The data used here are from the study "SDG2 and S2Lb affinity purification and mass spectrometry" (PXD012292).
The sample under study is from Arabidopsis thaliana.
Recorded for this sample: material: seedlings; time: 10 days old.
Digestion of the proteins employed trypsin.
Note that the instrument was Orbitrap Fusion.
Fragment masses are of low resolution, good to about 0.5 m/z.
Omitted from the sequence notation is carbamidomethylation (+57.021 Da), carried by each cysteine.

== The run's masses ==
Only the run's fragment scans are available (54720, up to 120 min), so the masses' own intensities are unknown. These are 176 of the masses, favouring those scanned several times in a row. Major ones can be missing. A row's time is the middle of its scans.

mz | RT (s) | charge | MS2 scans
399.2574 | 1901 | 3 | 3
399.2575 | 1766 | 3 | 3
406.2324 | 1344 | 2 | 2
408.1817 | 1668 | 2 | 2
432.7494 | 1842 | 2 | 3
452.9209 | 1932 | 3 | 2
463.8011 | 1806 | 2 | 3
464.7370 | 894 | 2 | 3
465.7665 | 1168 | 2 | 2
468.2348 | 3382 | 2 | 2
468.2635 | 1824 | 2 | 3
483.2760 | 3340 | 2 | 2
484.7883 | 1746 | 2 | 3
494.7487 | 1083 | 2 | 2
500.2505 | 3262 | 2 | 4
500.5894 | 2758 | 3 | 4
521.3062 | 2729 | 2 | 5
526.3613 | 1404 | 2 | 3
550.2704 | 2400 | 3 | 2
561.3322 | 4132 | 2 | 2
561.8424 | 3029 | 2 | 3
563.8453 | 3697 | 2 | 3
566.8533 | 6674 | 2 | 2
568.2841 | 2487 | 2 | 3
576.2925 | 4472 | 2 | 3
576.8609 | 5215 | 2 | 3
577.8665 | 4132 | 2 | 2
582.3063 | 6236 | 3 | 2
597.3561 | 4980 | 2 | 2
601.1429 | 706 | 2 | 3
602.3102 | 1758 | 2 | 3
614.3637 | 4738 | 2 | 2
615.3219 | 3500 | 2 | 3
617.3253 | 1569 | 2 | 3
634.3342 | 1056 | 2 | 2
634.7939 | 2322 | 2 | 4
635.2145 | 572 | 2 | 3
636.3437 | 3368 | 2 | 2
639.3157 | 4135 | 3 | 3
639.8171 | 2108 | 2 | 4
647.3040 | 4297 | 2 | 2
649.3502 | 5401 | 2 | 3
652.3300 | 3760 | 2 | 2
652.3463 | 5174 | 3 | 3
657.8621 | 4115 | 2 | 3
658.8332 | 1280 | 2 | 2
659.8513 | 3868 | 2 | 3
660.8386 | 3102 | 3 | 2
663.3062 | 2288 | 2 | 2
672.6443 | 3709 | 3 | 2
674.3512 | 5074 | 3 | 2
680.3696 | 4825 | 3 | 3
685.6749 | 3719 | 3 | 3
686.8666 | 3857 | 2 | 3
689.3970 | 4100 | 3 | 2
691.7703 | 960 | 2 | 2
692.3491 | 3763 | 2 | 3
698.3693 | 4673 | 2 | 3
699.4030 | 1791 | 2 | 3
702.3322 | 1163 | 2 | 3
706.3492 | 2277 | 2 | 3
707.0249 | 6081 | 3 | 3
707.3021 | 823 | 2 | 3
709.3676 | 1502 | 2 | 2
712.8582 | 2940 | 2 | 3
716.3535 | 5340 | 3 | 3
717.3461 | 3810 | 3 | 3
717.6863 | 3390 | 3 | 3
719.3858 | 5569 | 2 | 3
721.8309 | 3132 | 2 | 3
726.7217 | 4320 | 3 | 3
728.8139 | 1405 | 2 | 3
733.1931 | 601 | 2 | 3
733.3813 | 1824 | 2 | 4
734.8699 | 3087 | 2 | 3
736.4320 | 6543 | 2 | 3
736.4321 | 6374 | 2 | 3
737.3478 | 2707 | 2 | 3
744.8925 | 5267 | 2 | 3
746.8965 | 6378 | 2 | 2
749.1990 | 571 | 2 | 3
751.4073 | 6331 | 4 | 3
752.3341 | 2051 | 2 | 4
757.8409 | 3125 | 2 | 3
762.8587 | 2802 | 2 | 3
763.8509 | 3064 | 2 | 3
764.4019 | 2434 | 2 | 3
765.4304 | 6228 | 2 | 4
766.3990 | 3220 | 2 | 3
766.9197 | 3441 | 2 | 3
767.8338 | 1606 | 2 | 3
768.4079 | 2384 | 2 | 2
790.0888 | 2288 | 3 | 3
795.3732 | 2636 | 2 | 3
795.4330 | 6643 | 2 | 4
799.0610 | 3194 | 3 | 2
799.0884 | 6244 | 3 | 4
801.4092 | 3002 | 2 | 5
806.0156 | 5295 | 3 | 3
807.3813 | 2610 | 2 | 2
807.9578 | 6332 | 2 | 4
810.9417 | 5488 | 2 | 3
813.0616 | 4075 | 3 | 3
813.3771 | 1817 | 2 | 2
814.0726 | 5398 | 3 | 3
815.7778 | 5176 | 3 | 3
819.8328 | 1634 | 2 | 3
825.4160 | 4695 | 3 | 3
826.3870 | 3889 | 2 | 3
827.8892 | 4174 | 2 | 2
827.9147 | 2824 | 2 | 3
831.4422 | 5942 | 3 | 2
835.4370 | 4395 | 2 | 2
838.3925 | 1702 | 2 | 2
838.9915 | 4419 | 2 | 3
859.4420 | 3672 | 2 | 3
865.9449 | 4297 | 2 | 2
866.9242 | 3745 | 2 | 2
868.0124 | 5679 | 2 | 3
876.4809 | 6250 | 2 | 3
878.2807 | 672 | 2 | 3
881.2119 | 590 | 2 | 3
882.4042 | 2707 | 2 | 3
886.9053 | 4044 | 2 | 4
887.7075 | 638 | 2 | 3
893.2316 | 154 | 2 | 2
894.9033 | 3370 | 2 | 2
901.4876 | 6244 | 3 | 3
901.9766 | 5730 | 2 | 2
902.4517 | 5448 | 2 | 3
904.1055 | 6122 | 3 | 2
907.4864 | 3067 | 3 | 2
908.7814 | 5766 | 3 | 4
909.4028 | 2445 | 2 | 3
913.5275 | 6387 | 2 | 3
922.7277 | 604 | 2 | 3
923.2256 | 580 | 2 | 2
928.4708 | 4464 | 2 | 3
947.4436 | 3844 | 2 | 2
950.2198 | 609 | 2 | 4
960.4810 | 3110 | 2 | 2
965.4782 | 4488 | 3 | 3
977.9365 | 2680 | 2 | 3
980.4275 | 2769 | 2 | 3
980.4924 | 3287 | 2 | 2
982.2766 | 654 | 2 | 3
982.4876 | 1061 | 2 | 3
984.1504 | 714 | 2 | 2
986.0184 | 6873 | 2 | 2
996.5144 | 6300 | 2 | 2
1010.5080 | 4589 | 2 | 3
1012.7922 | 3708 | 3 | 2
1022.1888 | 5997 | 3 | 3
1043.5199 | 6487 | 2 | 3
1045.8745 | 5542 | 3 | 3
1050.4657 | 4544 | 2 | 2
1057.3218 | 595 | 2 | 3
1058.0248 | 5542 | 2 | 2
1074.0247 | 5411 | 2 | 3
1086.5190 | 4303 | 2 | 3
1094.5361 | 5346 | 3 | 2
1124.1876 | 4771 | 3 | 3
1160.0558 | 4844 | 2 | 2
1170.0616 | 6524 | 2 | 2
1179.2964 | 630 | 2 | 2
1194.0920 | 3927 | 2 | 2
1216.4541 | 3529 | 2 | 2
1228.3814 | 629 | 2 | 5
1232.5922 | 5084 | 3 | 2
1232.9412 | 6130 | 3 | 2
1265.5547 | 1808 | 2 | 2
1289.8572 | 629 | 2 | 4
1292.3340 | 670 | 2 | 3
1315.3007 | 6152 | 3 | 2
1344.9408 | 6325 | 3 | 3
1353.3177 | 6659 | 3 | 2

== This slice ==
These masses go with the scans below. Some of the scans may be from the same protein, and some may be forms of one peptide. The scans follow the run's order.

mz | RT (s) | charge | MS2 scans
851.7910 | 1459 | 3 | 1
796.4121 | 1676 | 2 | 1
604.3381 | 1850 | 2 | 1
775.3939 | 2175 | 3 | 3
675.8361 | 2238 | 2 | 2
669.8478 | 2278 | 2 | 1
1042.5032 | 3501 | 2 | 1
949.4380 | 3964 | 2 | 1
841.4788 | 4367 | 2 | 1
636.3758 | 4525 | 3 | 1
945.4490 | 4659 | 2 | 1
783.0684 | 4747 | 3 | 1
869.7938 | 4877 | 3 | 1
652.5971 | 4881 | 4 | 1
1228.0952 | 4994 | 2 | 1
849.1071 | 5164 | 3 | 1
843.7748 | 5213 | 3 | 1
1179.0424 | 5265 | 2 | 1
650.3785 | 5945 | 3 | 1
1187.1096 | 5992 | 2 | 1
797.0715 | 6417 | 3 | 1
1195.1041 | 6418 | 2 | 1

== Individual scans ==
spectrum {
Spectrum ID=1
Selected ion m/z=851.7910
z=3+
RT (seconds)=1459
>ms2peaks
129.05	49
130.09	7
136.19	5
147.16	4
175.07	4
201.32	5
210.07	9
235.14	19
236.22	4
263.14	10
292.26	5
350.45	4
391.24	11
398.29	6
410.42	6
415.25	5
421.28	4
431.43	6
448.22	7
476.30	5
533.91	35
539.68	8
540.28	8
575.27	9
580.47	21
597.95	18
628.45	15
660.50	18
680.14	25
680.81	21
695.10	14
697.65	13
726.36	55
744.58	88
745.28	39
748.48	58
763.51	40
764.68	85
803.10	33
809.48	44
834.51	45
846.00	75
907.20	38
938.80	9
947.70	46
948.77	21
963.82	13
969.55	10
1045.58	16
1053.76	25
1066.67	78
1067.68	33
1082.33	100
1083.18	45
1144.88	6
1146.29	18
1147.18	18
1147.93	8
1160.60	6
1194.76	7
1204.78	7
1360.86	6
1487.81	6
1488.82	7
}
Best candidate: VYKGPDHPHEAQKPLDLPIRDK
Probability: 99%
Source protein: Large ribosomal subunit protein uL13c (RPL13, Q9SYL9)
Identified fragments: 129.05 (y1-H2O), 136.19 (immonium Y), 147.16 (y1), 210.07 (y3++), 235.14 (a2), 263.14 (b2), 391.24 (b3), 448.22 (b4), 533.91 (y9++), 597.95 (y10++), 628.45 (y5), 660.50 (b6), 680.14 (b12++), 697.65 (y12++), 744.58 (b13++), 764.68 (y20+++), 803.10 (b21+++), 846.00 (p-H2O+++), 907.20 (b16++), 938.80 (y16-H2O++), 947.70 (y16++), 963.82 (b17++), 969.55 (y8), 1053.76 (y18++), 1066.67 (y9), 1067.68 (y9 isotope), 1082.33 (y19++), 1146.29 (y20++), 1160.60 (b10), 1194.76 (y10), 1487.81 (b13), 1488.82 (b13 isotope)

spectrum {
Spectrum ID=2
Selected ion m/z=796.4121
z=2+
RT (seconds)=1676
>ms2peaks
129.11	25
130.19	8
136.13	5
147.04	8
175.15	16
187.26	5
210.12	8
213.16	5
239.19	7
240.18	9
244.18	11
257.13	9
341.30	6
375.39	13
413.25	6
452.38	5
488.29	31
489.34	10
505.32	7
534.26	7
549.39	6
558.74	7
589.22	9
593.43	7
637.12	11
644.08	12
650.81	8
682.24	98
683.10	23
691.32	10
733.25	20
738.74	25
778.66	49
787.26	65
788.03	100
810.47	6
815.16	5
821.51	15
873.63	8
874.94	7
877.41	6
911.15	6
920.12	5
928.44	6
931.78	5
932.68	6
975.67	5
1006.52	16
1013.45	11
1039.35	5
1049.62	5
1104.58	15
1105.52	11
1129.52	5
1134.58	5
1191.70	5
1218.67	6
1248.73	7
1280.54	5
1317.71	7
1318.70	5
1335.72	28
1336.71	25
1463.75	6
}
Best candidate: KQSGGQGQFADITVR
Probability: 99%
Source protein: Elongation factor G, chloroplastic (CPEFG, Q9SI75)
Identified fragments: 175.15 (y1), 239.19 (b2-H2O), 240.18 (b2-NH3), 257.13 (b2), 375.39 (y3), 488.29 (y4), 489.34 (y4 isotope), 787.26 (p-H2O++), 821.51 (y7), 1006.52 (y9), 1104.58 (b11), 1105.52 (b11 isotope), 1134.58 (y10), 1191.70 (y11), 1248.73 (y12), 1317.71 (y13-H2O), 1335.72 (y13), 1336.71 (y13 isotope), 1463.75 (y14)

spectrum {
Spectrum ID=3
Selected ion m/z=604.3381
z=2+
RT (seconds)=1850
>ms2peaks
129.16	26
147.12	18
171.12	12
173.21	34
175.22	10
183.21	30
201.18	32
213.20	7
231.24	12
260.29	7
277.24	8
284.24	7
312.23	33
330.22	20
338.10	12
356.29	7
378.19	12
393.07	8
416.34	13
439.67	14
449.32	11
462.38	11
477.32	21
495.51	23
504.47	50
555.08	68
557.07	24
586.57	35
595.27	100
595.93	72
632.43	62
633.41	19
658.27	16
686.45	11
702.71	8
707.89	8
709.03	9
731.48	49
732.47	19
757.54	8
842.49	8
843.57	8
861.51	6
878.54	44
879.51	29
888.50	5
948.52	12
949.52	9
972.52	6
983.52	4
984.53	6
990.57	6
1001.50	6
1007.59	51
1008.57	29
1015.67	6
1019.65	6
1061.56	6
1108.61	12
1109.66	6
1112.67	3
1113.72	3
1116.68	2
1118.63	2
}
Best candidate: VTEFVSELRK
Probability: 99%
Source protein: Glutathione S-transferase U19 (GSTU19, Q9ZRW8)
Identified fragments: 129.16 (y1-H2O), 147.12 (y1), 173.21 (a2), 183.21 (b2-H2O), 201.18 (b2), 312.23 (b3-H2O), 330.22 (b3), 416.34 (y3), 449.32 (a4), 477.32 (b4), 495.51 (y8-H2O++), 504.47 (y8++), 555.08 (y9++), 595.27 (p-H2O++), 632.43 (y5), 633.41 (y5 isotope), 731.48 (y6), 732.47 (y6 isotope), 861.51 (y7-NH3), 878.54 (y7), 879.51 (y7 isotope), 888.50 (b8-NH3), 990.57 (y8-NH3), 1007.59 (y8), 1008.57 (y8 isotope), 1061.56 (b9), 1108.61 (y9), 1109.66 (y9 isotope)

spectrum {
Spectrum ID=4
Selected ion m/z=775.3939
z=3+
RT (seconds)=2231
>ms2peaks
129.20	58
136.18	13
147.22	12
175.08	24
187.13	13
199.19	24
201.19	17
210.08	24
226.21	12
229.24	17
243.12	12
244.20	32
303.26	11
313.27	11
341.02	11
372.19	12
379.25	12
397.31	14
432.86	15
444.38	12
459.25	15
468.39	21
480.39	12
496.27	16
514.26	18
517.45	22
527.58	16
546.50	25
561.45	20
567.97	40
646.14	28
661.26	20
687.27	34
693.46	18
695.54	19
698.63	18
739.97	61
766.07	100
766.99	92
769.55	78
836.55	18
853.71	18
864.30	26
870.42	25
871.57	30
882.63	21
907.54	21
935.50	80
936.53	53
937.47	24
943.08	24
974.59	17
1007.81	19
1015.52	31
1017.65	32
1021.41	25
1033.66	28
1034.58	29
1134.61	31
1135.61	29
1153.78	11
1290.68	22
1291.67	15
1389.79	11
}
Best candidate: none found

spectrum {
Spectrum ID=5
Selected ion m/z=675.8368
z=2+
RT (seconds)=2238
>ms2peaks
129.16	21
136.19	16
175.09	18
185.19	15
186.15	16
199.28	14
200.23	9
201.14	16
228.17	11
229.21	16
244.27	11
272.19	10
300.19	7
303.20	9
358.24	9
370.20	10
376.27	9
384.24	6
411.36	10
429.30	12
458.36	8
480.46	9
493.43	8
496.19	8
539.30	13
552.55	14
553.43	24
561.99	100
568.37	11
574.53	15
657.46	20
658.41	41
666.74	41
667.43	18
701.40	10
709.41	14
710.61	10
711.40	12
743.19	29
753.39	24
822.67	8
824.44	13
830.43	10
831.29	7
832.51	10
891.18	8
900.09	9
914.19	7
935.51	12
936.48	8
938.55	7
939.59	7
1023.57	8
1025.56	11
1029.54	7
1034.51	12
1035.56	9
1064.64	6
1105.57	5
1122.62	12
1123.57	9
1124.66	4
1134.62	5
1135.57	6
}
Best candidate: LDPSNATLYSNR
Probability: 99%
Source protein: F20D22.4 protein (F20D22.4, O64488)
Identified fragments: 136.19 (immonium Y), 175.09 (y1), 201.14 (a2), 229.21 (b2), 272.19 (y2-NH3), 358.24 (y3-H2O), 376.27 (y3), 539.30 (y4), 561.99 (y10++), 666.74 (p-H2O++), 753.39 (y6), 824.44 (y7), 938.55 (y8), 1025.56 (y9), 1034.51 (a10), 1105.57 (y10-NH3), 1122.62 (y10), 1123.57 (y10 isotope)

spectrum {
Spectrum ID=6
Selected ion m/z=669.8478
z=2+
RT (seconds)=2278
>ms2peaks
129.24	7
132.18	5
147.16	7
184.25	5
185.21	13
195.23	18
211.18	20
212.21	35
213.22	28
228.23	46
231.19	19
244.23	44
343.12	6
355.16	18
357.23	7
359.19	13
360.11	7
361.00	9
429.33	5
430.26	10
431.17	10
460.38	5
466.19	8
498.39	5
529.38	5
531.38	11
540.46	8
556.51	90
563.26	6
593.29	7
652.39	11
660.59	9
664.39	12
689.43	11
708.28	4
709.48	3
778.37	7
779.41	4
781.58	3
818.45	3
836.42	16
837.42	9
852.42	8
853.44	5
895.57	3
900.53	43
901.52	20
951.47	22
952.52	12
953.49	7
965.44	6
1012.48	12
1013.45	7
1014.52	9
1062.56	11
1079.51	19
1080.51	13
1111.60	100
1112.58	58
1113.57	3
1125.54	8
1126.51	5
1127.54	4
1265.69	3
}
Best candidate: VQPNPDEVAEIK
Probability: 70%
Other possibilities: none of these, 30%
Source protein: Isopentenyl-diphosphate Delta-isomerase II, chloroplastic (IPP2, Q42553), if the peptide is right
Identified fragments: 129.24 (y1-H2O), 147.16 (y1), 211.18 (b2-NH3), 228.23 (b2), 460.38 (y4), 556.51 (y10++), 900.53 (y8), 901.52 (y8 isotope), 1014.52 (y9), 1062.56 (b10-NH3), 1079.51 (b10), 1080.51 (b10 isotope), 1111.60 (y10), 1112.58 (y10 isotope)

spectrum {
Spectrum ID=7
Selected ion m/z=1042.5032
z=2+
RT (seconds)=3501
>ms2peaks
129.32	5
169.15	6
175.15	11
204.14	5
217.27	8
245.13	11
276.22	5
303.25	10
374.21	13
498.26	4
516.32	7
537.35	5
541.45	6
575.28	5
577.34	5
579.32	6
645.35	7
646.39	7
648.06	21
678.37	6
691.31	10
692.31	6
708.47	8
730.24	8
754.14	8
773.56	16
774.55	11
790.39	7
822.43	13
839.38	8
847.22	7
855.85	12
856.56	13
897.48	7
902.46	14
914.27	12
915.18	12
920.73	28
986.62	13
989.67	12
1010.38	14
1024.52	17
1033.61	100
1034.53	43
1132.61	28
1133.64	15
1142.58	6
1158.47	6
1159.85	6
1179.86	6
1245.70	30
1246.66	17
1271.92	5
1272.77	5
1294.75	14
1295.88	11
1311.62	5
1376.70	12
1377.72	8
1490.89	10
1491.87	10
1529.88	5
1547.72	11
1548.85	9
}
Best candidate: LMEYGNMLVMEQENVKR
Probability: 99%
Source protein: Ribulose bisphosphate carboxylase/oxygenase activase, chloroplastic (RCA, P10896)
Identified fragments: 175.15 (y1), 217.27 (a2), 245.13 (b2), 303.25 (y2), 374.21 (b3), 498.26 (y4-H2O), 516.32 (y4), 537.35 (b4), 577.34 (b5-NH3), 645.35 (y5), 691.31 (b6-NH3), 692.31 (b6-NH3 isotope), 708.47 (b6), 773.56 (y6), 822.43 (b7-NH3), 839.38 (b7), 855.85 (y14++), 902.46 (y7), 920.73 (y15++), 1132.61 (y9), 1133.64 (y9 isotope), 1245.70 (y10), 1246.66 (y10 isotope), 1311.62 (b11), 1376.70 (y11), 1377.72 (y11 isotope), 1490.89 (y12), 1491.87 (y12 isotope), 1529.88 (y13-H2O), 1547.72 (y13), 1548.85 (y13 isotope)

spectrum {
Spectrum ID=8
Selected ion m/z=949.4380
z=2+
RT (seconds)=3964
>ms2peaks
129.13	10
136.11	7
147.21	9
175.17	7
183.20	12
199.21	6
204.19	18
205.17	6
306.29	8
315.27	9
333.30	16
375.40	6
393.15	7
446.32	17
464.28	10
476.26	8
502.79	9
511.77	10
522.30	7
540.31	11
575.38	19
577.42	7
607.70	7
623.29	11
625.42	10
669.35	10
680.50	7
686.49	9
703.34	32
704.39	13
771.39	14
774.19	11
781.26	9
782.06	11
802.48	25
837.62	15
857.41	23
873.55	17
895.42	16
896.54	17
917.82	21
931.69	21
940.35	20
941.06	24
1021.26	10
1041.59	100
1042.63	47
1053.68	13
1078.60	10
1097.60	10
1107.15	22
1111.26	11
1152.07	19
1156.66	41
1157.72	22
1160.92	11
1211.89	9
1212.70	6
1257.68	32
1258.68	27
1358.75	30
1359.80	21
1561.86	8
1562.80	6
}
Best candidate: GMFGM[Oxidation]TTDPAAVQELEGK
Probability: 95%
Source protein: Glutathione S-transferase F8, chloroplastic (GSTF8, Q96266)
Identified fragments: 129.13 (y1-H2O), 147.21 (y1), 204.19 (y2), 315.27 (y3-H2O), 333.30 (y3), 375.40 (b4-H2O), 393.15 (b4), 446.32 (y4), 522.30 (b5-H2O), 540.31 (b5), 575.38 (y5), 623.29 (b6-H2O), 686.49 (y6-NH3), 703.34 (y6), 704.39 (y6 isotope), 782.06 (y15++), 802.48 (y7), 857.41 (b8), 873.55 (y8), 940.35 (p-H2O++), 1041.59 (y10), 1042.63 (y10 isotope), 1156.66 (y11), 1157.72 (y11 isotope), 1257.68 (y12), 1258.68 (y12 isotope), 1358.75 (y13), 1359.80 (y13 isotope)

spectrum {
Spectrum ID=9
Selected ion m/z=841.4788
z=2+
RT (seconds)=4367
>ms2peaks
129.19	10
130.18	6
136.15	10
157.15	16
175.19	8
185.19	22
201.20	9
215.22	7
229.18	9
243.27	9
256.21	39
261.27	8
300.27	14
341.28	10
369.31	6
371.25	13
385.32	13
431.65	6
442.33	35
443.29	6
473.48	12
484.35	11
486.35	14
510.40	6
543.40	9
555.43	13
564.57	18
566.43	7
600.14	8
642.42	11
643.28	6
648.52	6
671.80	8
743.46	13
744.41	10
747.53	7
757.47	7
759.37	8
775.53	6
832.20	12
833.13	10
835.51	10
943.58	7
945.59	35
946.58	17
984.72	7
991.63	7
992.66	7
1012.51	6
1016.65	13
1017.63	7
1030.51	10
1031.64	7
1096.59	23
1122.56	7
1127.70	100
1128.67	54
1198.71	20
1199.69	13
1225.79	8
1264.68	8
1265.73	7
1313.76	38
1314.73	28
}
Best candidate: AIAIDAPSSLTGVTPIR
Probability: 99%
Source protein: Protein phosphatase 2C 57 (PPH1, P49599)
Identified fragments: 157.15 (a2 or y1-H2O), 175.19 (y1), 185.19 (b2), 256.21 (b3), 341.28 (a4), 369.31 (b4), 385.32 (y3), 484.35 (b5), 486.35 (y4), 555.43 (b6), 564.57 (y11++), 600.14 (y12++), 642.42 (y6), 643.28 (y6 isotope), 648.52 (y13-H2O++), 743.46 (y7), 943.58 (y9), 1030.51 (y10), 1031.64 (y10 isotope), 1127.70 (y11), 1128.67 (y11 isotope), 1198.71 (y12), 1199.69 (y12 isotope), 1313.76 (y13), 1314.73 (y13 isotope)

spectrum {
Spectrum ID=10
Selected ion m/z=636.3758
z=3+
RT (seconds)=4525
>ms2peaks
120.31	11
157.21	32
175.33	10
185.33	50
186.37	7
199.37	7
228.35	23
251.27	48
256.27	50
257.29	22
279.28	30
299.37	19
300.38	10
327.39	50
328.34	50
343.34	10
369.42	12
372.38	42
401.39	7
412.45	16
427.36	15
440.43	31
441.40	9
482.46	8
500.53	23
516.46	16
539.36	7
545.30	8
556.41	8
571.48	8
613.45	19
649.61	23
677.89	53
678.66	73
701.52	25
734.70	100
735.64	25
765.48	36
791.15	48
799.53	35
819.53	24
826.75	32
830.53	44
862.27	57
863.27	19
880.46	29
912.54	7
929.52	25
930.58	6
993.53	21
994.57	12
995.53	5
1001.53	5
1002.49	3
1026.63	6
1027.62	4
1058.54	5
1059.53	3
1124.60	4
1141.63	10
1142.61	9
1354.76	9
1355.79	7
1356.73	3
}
Best candidate: LAAAILGGVDNIWIKPGAK
Probability: 99%
Source protein: rRNA 2'-O-methyltransferase fibrillarin 1 (FIB1, Q9FEF8) (or a close relative)
Identified fragments: 157.21 (a2), 185.33 (b2), 228.35 (a3), 256.27 (b3), 299.37 (a4), 327.39 (b4), 343.34 (y9+++), 372.38 (y4), 412.45 (a5), 440.43 (b5), 482.46 (y5-H2O), 500.53 (y5), 571.48 (y10++), 613.45 (y6), 649.61 (y12++ or b8-H2O), 677.89 (y13++), 734.70 (y14++), 791.15 (y15++), 799.53 (y7), 826.75 (y16++), 862.27 (y17++), 1026.63 (y9), 1027.62 (y9 isotope), 1141.63 (y10), 1142.61 (y10 isotope), 1354.76 (y13), 1355.79 (y13 isotope)

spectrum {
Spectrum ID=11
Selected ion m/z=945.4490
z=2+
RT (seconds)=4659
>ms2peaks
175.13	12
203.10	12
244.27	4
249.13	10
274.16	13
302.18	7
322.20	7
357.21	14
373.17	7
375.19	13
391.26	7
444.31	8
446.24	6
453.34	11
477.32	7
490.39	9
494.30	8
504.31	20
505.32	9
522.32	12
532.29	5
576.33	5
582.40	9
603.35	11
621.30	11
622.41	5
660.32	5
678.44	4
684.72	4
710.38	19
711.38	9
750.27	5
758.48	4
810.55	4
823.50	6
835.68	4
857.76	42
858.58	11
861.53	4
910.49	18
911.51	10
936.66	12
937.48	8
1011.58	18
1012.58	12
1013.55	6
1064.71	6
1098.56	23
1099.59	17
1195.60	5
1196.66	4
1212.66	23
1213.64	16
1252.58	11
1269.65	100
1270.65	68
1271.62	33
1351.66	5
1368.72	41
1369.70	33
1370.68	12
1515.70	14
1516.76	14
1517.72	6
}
Best candidate: MAATFVGNSTSIQEMFR
Probability: 99%
Source protein: Tubulin beta-5 chain (TUBB5, P29513)
Identified fragments: 175.13 (y1 or a2), 203.10 (b2), 274.16 (b3), 322.20 (y2), 357.21 (b4-H2O), 375.19 (b4), 453.34 (y3), 494.30 (a5), 504.31 (b5-H2O), 505.32 (b5-H2O isotope), 522.32 (b5), 582.40 (y4), 603.35 (b6-H2O), 621.30 (b6), 622.41 (b6 isotope), 660.32 (b7-H2O), 678.44 (b7), 710.38 (y5), 711.38 (y5 isotope), 758.48 (y13++), 823.50 (y6), 861.53 (b9-H2O), 910.49 (y7), 911.51 (y7 isotope), 936.66 (p-H2O++), 1011.58 (y8), 1012.58 (y8 isotope), 1098.56 (y9), 1099.59 (y9 isotope), 1195.60 (y10-NH3), 1196.66 (y10-NH3 isotope), 1212.66 (y10), 1213.64 (y10 isotope), 1252.58 (y11-NH3), 1269.65 (y11), 1270.65 (y11 isotope), 1351.66 (y12-NH3), 1368.72 (y12), 1369.70 (y12 isotope), 1515.70 (y13), 1516.76 (y13 isotope)

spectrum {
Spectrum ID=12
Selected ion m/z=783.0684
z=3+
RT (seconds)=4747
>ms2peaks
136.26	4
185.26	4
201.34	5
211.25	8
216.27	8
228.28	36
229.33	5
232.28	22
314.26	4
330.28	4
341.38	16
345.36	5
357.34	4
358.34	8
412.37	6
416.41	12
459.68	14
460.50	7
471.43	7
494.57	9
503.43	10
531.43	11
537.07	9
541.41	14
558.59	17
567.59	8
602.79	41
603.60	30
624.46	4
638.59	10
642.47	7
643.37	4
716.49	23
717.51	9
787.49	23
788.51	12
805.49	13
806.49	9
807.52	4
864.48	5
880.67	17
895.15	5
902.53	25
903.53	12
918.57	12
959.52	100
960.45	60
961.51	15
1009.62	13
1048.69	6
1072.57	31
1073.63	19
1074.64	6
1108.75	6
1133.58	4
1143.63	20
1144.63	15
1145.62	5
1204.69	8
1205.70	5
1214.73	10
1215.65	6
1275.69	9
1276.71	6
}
Best candidate: VQLAETYLSQAALGDANADAIGR
Probability: 99%
Source protein: Ribulose bisphosphate carboxylase/oxygenase activase, chloroplastic (RCA, P10896)
Identified fragments: 136.26 (immonium Y), 211.25 (b2-NH3), 228.28 (b2), 232.28 (y2), 341.38 (b3), 345.36 (y3), 412.37 (b4), 416.41 (y4), 503.43 (b9++), 531.43 (y5), 537.07 (y11++), 541.41 (b5), 567.59 (b10++), 602.79 (b11++), 624.46 (b6-H2O), 638.59 (b12++), 642.47 (b6), 716.49 (y7), 717.51 (y7 isotope), 787.49 (y8), 805.49 (b7), 864.48 (b17-H2O++), 895.15 (y18-H2O++), 902.53 (y9), 903.53 (y9 isotope), 918.57 (b8), 959.52 (y10), 960.45 (y10 isotope), 1072.57 (y11), 1073.63 (y11 isotope), 1133.58 (b10), 1143.63 (y12), 1144.63 (y12 isotope), 1204.69 (b11), 1205.70 (b11 isotope), 1214.73 (y13), 1215.65 (y13 isotope), 1275.69 (b12), 1276.71 (b12 isotope)

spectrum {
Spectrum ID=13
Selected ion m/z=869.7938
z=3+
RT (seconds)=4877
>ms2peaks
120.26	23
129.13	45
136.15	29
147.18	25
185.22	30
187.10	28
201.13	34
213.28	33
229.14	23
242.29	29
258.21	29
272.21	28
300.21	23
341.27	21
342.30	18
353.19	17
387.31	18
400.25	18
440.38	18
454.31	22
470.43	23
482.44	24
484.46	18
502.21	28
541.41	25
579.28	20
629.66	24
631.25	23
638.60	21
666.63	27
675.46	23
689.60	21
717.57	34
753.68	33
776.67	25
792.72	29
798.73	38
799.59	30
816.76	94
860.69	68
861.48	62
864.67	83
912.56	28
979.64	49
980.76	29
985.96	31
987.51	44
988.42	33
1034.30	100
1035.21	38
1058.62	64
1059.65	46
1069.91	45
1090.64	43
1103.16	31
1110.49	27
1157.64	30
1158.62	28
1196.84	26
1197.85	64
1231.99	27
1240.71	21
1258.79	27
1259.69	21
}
Best candidate: EVLKAPLDLPDSATVADLQEAFHK
Probability: 99%
Source protein: Very-long-chain enoyl-CoA reductase (ECR, Q9M2U2)
Identified fragments: 120.26 (immonium F), 129.13 (y1-H2O), 147.18 (y1), 201.13 (a2), 229.14 (b2), 470.43 (b4), 502.21 (y4), 541.41 (b5), 579.28 (y10++), 631.25 (y5), 638.60 (b6), 666.63 (b13-H2O++), 675.46 (b13++), 979.64 (b9), 980.76 (b9 isotope), 985.96 (y18++), 987.51 (y8), 988.42 (y8 isotope), 1034.30 (y19++), 1058.62 (y9), 1059.65 (y9 isotope), 1069.91 (y20++), 1157.64 (y10), 1158.62 (y10 isotope), 1240.71 (y11-H2O), 1258.79 (y11), 1259.69 (y11 isotope)

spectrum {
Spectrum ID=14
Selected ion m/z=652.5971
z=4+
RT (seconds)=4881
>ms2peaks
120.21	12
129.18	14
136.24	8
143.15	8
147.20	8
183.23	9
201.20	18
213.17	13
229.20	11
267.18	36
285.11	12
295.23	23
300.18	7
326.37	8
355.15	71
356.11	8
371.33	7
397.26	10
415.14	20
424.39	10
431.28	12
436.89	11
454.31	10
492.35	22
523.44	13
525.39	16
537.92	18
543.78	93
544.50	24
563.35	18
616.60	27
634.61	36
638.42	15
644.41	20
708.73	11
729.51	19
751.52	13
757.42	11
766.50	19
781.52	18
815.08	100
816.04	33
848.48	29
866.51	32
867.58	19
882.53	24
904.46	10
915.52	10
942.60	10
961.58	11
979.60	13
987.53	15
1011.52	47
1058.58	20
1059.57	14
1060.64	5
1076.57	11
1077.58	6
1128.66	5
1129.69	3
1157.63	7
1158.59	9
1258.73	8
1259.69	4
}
The same neutral mass as scan 13, at another charge and at about the same time. Recurring here: that scan's b2, b6, b9, y1, y8, y9, y10 and y11.
Best candidate: EVLKAPLDLPDSATVADLQEAFHK
Probability: 99%
Source protein: Very-long-chain enoyl-CoA reductase (ECR, Q9M2U2)
Identified fragments: 120.21 (immonium F), 129.18 (y1-H2O), 147.20 (y1), 201.20 (a2), 229.20 (b2), 267.18 (y2-NH3), 431.28 (y3), 436.89 (y7++), 543.78 (y15+++), 638.42 (b6), 708.73 (y13++), 751.52 (b7), 766.50 (y14++ or b15-H2O++), 815.08 (y15++), 848.48 (b8-H2O), 866.51 (b8), 867.58 (b8 isotope), 961.58 (b9-H2O), 979.60 (b9), 987.53 (y8), 1058.58 (y9), 1059.57 (y9 isotope), 1076.57 (b10), 1077.58 (b10 isotope), 1157.63 (y10), 1258.73 (y11), 1259.69 (y11 isotope)

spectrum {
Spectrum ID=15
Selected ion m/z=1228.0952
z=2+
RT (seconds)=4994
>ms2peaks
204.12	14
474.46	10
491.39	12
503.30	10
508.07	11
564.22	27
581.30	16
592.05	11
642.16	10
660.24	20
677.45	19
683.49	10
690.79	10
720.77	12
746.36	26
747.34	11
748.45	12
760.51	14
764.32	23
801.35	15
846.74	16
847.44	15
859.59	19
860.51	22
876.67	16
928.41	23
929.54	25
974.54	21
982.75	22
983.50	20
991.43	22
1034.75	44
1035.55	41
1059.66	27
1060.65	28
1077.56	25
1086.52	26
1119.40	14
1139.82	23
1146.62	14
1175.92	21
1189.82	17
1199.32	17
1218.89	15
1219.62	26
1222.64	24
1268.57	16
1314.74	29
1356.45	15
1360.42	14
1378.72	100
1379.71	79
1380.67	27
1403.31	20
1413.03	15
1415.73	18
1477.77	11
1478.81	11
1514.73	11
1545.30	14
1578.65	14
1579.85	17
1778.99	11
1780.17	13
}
Best candidate: GSQQYISLTVPELTQQM[Oxidation]WDSK
Probability: 90%
Source protein: Tubulin beta-5 chain (TUBB5, P29513)
Identified fragments: 564.22 (b5), 660.24 (b6-NH3), 677.45 (b6), 746.36 (b7-H2O), 764.32 (b7), 846.74 (y14++), 859.59 (b8-H2O), 860.51 (b8-NH3), 1059.66 (b10-H2O), 1060.65 (b10-NH3), 1077.56 (b10), 1218.89 (p-H2O++), 1378.72 (y11), 1379.71 (y11 isotope), 1477.77 (y12), 1478.81 (y12 isotope), 1578.65 (y13), 1778.99 (y15), 1780.17 (y15 isotope)

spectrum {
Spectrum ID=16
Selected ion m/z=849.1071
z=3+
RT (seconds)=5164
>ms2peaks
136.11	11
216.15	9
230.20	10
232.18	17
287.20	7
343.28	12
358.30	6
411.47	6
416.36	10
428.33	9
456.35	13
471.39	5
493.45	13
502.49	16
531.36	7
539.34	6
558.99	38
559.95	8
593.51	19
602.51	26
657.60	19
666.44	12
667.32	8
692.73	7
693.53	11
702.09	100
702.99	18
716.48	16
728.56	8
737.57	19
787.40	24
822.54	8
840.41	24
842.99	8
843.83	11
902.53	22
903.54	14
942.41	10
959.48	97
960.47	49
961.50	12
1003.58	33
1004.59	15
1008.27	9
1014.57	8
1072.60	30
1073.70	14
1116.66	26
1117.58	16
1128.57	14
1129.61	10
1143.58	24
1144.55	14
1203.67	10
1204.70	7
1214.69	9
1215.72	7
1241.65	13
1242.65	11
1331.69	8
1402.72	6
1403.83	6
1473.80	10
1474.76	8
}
Best candidate: no peptide assigned

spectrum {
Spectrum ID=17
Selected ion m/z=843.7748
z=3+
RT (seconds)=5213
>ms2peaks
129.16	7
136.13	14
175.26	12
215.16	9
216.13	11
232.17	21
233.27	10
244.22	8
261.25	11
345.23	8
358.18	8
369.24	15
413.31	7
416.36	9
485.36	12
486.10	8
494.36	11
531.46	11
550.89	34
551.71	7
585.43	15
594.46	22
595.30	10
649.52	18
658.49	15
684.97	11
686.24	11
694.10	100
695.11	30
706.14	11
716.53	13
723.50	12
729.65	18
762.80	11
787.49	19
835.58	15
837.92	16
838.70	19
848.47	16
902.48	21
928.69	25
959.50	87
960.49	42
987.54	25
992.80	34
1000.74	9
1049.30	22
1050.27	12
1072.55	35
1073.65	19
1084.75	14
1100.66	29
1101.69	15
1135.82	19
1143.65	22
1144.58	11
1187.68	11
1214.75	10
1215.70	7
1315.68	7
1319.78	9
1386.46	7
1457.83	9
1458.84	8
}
Best candidate: [Delta:H(2)C(2)]-RVQLAETYLSQAALGDANADAIGR
Probability: 30%
Other possibilities: none of these, 70%
Source protein: Ribulose bisphosphate carboxylase/oxygenase activase, chloroplastic (RCA, P10896), if the peptide is right
Identified fragments: 136.13 (immonium Y), 175.26 (y1), 215.16 (y2-NH3), 232.17 (y2), 345.23 (y3), 416.36 (y4), 494.36 (b8++), 531.46 (y5), 550.89 (b9++), 585.43 (y6-NH3 or b10-H2O++), 594.46 (b5), 595.30 (b5 isotope), 658.49 (b11++), 684.97 (b12-H2O++), 694.10 (b12++), 716.53 (y7), 723.50 (b6), 729.65 (b13++), 787.49 (y8), 837.92 (p-H2O+++), 902.48 (y9), 959.50 (y10), 960.49 (y10 isotope), 987.54 (b8), 1072.55 (y11), 1073.65 (y11 isotope), 1100.66 (b9), 1101.69 (b9 isotope), 1143.65 (y12), 1144.58 (y12 isotope), 1187.68 (b10), 1214.75 (y13), 1215.70 (y13 isotope), 1315.68 (b11), 1457.83 (b13), 1458.84 (b13 isotope)

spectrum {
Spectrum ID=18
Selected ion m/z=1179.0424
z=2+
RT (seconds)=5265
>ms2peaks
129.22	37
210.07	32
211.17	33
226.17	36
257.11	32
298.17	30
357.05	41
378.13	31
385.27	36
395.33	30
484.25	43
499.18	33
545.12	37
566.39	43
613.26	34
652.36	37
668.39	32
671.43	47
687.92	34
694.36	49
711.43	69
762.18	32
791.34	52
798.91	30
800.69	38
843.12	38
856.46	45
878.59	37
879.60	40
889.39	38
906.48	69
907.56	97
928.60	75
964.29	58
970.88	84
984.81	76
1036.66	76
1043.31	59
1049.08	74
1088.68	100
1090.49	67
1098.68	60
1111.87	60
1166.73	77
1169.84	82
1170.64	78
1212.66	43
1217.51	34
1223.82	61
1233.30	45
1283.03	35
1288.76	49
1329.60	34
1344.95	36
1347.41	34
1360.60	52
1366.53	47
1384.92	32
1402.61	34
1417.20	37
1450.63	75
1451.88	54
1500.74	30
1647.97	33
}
Best candidate: GAQQVNLPVPEGCTDPVAENFD
Probability: 90%
Source protein: Ribulose bisphosphate carboxylase/oxygenase activase, chloroplastic (RCA, P10896)
Identified fragments: 129.22 (b2), 257.11 (b3), 385.27 (b4), 395.33 (y3), 484.25 (b5), 694.36 (y6), 711.43 (b7), 791.34 (y7), 879.60 (a9), 906.48 (y8), 907.56 (b9), 1169.84 (p-H2O++), 1450.63 (y13), 1451.88 (b14)

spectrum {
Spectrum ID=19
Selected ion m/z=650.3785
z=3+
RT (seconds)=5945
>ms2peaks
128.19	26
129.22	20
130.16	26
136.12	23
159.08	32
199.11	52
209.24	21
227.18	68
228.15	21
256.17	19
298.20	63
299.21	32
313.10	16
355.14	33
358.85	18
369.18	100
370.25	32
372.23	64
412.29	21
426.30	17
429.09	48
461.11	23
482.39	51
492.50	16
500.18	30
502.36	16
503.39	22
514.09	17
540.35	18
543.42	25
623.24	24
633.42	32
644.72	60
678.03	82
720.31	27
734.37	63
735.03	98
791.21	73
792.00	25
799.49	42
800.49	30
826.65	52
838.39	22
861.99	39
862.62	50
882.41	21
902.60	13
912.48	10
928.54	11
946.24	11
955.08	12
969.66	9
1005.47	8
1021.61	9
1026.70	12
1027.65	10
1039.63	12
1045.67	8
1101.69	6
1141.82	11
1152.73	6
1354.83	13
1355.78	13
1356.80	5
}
Compared with scan 10, the neutral mass is about 42.01 Da heavier. The peaks in common include scan 10's y7, y9, y13, y13++, y14++, y15++, y16++ and y17++. Shifted by that mass: scan 10's b2 to 227.18, b3 to 298.20, b4 to 369.18, b5 to 482.39.
Best candidate: [Acetyl]-LAAAILGGVDNIWIKPGAK
Probability: 85%
Other possibilities: none of these, 15%
Source protein: rRNA 2'-O-methyltransferase fibrillarin 1 (FIB1, Q9FEF8) (or a close relative)
Identified fragments: 128.19 (a1), 130.16 (y1-NH3), 159.08 (immonium W), 199.11 (a2), 227.18 (b2), 298.20 (b3), 369.18 (b4), 370.25 (b4 isotope), 372.23 (y4), 482.39 (b5), 500.18 (y5), 514.09 (y9++), 644.72 (p-H2O+++), 678.03 (y13++), 734.37 (y14++), 791.21 (y15++), 799.49 (y7), 826.65 (y16++), 838.39 (b16++), 861.99 (y17++), 912.48 (y8), 1026.70 (y9), 1354.83 (y13), 1355.78 (y13 isotope)

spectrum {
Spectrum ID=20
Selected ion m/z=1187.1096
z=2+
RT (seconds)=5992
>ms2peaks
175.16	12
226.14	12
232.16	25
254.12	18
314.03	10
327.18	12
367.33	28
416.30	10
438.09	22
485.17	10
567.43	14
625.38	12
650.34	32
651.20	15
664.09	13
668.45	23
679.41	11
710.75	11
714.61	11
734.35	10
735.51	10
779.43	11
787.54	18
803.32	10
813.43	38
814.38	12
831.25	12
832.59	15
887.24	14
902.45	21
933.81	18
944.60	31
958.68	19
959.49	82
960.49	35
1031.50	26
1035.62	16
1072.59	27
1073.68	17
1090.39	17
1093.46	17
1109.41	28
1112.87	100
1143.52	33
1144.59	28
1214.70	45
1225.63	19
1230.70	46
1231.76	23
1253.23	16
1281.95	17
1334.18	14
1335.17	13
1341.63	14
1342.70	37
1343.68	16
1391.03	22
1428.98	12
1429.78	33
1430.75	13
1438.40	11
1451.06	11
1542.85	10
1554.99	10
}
Against scan 12, the neutral mass is about 26.02 Da heavier. Shared peaks include scan 12's y2, y4, y8, y9, y10, y11, y12 and y13. Moved by the same mass: that scan's b2 to 254.12, b3 to 367.33, b5 to 567.43, b6 to 668.45, b8 to 944.60.
Best candidate: [Delta:H(2)C(2)]-VQLAETYLSQAALGDANADAIGR
Probability: 90%
Source protein: Ribulose bisphosphate carboxylase/oxygenase activase, chloroplastic (RCA, P10896)
Identified fragments: 175.16 (y1), 226.14 (a2), 232.16 (y2), 254.12 (b2), 327.18 (y3-H2O), 367.33 (b3), 416.30 (y4), 567.43 (b5), 650.34 (b6-H2O), 651.20 (b6-H2O isotope), 668.45 (b6), 787.54 (y8), 813.43 (b7-H2O), 902.45 (y9), 944.60 (b8), 959.49 (y10), 960.49 (y10 isotope), 1031.50 (b9), 1072.59 (y11), 1073.68 (y11 isotope), 1143.52 (y12), 1144.59 (y12 isotope), 1214.70 (y13), 1230.70 (b11), 1231.76 (b11 isotope), 1342.70 (y14), 1343.68 (y14 isotope), 1429.78 (y15), 1430.75 (y15 isotope), 1542.85 (y16)

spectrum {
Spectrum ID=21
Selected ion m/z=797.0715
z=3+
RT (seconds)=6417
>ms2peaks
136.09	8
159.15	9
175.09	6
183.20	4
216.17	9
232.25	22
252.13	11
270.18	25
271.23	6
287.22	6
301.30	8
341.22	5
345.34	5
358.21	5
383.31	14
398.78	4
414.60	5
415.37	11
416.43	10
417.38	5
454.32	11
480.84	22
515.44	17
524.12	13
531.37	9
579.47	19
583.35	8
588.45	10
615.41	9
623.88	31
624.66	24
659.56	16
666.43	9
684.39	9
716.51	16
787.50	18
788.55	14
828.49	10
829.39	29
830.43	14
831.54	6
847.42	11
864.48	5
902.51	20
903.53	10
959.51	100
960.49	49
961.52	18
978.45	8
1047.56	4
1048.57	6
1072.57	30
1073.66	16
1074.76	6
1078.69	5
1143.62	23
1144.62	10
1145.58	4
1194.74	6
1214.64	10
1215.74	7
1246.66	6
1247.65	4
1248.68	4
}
Relative to scan 12, the neutral mass is about 42.01 Da heavier. The peaks in common include scan 12's y5, y7, y8, y9, y10, y11, y12 and y13. Moved by the same mass: scan 12's b2 to 270.18, b3 to 383.31, b4 to 454.32, b5 to 583.35, b6 to 684.39.
Best candidate: [Acetyl]-VQLAETYLSQAALGDANADAIGR
Probability: 75%
Other possibilities: none of these, 25%
Source protein: Ribulose bisphosphate carboxylase/oxygenase activase, chloroplastic (RCA, P10896), if the peptide is right
Identified fragments: 136.09 (immonium Y), 175.09 (y1), 232.25 (y2), 252.13 (b2-H2O), 270.18 (b2), 345.34 (y3), 383.31 (b3), 454.32 (b4), 531.37 (y5), 583.35 (b5), 588.45 (b10++), 623.88 (b11++), 659.56 (b12++), 666.43 (b6-H2O), 684.39 (b6), 716.51 (y7), 787.50 (y8), 828.49 (b16-H2O++), 829.39 (b7-H2O), 847.42 (b7), 902.51 (y9), 903.53 (y9 isotope), 959.51 (y10), 1047.56 (b9), 1072.57 (y11), 1073.66 (y11 isotope), 1143.62 (y12), 1144.62 (y12 isotope), 1214.64 (y13), 1215.74 (y13 isotope), 1246.66 (b11), 1247.65 (b11 isotope)

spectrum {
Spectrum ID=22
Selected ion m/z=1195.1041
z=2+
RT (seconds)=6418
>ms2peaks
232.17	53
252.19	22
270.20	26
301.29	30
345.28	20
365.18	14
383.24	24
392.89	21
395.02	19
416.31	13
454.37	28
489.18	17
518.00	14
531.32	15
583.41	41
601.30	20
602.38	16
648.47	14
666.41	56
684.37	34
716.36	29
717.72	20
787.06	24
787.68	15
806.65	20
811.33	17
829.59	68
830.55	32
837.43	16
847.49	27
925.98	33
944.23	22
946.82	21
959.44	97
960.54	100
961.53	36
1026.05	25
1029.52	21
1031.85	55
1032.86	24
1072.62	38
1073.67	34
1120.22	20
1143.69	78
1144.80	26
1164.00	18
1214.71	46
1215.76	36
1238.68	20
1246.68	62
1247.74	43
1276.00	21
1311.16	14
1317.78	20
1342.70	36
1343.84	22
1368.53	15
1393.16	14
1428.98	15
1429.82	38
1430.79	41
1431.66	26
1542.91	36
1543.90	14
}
Relative to scan 12, this peptide measures about 42.01 Da heavier. Recurring here: scan 12's y4, y5, y7, y8, y10, y11, y12 and y13. Moved by the same mass: that scan's b2 to 270.20, b3 to 383.24, b4 to 454.37, b5 to 583.41, b6 to 684.37.
Best candidate: [Acetyl]-VQLAETYLSQAALGDANADAIGR
Probability: 75%
Other possibilities: none of these, 25%
Source protein: Ribulose bisphosphate carboxylase/oxygenase activase, chloroplastic (RCA, P10896), if the peptide is right
Identified fragments: 232.17 (y2), 252.19 (b2-H2O), 270.20 (b2), 345.28 (y3), 365.18 (b3-H2O), 383.24 (b3), 416.31 (y4), 454.37 (b4), 531.32 (y5), 583.41 (b5), 666.41 (b6-H2O), 684.37 (b6), 716.36 (y7), 787.68 (y8), 829.59 (b7-H2O), 830.55 (b7-H2O isotope), 847.49 (b7), 959.44 (y10), 960.54 (b8), 961.53 (b8 isotope), 1029.52 (b9-H2O), 1072.62 (y11), 1143.69 (y12), 1144.80 (y12 isotope), 1214.71 (y13), 1215.76 (y13 isotope), 1246.68 (b11), 1247.74 (b11 isotope), 1317.78 (b12), 1342.70 (y14), 1343.84 (y14 isotope), 1429.82 (y15), 1430.79 (b13), 1431.66 (b13 isotope), 1542.91 (y16), 1543.90 (y16 isotope)

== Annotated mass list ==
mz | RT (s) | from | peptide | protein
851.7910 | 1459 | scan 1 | VYKGPDHPHEAQKPLDLPIRDK | RPL13
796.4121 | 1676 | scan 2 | KQSGGQGQFADITVR | CPEFG
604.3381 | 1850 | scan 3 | VTEFVSELRK | GSTU19
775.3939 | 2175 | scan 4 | unknown | -
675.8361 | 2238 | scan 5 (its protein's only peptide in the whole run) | LDPSNATLYSNR | F20D22.4 (rests on one peptide)
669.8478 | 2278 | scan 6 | VQPNPDEVAEIK (uncertain) | IPP2, if the peptide is right
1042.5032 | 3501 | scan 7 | LMEYGNMLVMEQENVKR | RCA
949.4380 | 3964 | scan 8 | GMFGM[Oxidation]TTDPAAVQELEGK | GSTF8
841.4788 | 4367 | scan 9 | AIAIDAPSSLTGVTPIR | PPH1
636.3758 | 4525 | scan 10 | LAAAILGGVDNIWIKPGAK | FIB1 (or a close relative)
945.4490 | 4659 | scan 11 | MAATFVGNSTSIQEMFR | TUBB5
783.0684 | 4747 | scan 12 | VQLAETYLSQAALGDANADAIGR | RCA
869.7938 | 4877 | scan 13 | EVLKAPLDLPDSATVADLQEAFHK | ECR
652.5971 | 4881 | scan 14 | EVLKAPLDLPDSATVADLQEAFHK | ECR
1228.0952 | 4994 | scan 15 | GSQQYISLTVPELTQQM[Oxidation]WDSK | TUBB5
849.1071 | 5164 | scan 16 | unknown | -
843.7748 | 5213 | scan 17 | [Delta:H(2)C(2)]-RVQLAETYLSQAALGDANADAIGR (only a guess) | RCA, if the peptide is right
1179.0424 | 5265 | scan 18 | GAQQVNLPVPEGCTDPVAENFD | RCA
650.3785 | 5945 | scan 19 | [Acetyl]-LAAAILGGVDNIWIKPGAK | FIB1 (or a close relative)
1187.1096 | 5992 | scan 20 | [Delta:H(2)C(2)]-VQLAETYLSQAALGDANADAIGR | RCA
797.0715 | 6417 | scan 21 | [Acetyl]-VQLAETYLSQAALGDANADAIGR (uncertain) | RCA, if the peptide is right
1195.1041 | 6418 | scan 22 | [Acetyl]-VQLAETYLSQAALGDANADAIGR (uncertain) | RCA, if the peptide is right

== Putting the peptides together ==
- Scans 7, 12, 18 and 20: 3 peptides of Ribulose bisphosphate carboxylase/oxygenase activase, chloroplastic (RCA, P10896). These scans cover residues 393-432 and 439-460 of its 474 residues. Scans 17, 21 and 22 may belong here too.
- Scans 11 and 15: 2 peptides of Tubulin beta-5 chain (TUBB5, P29513). These scans cover residues 278-298 and 364-380 of its 449 residues.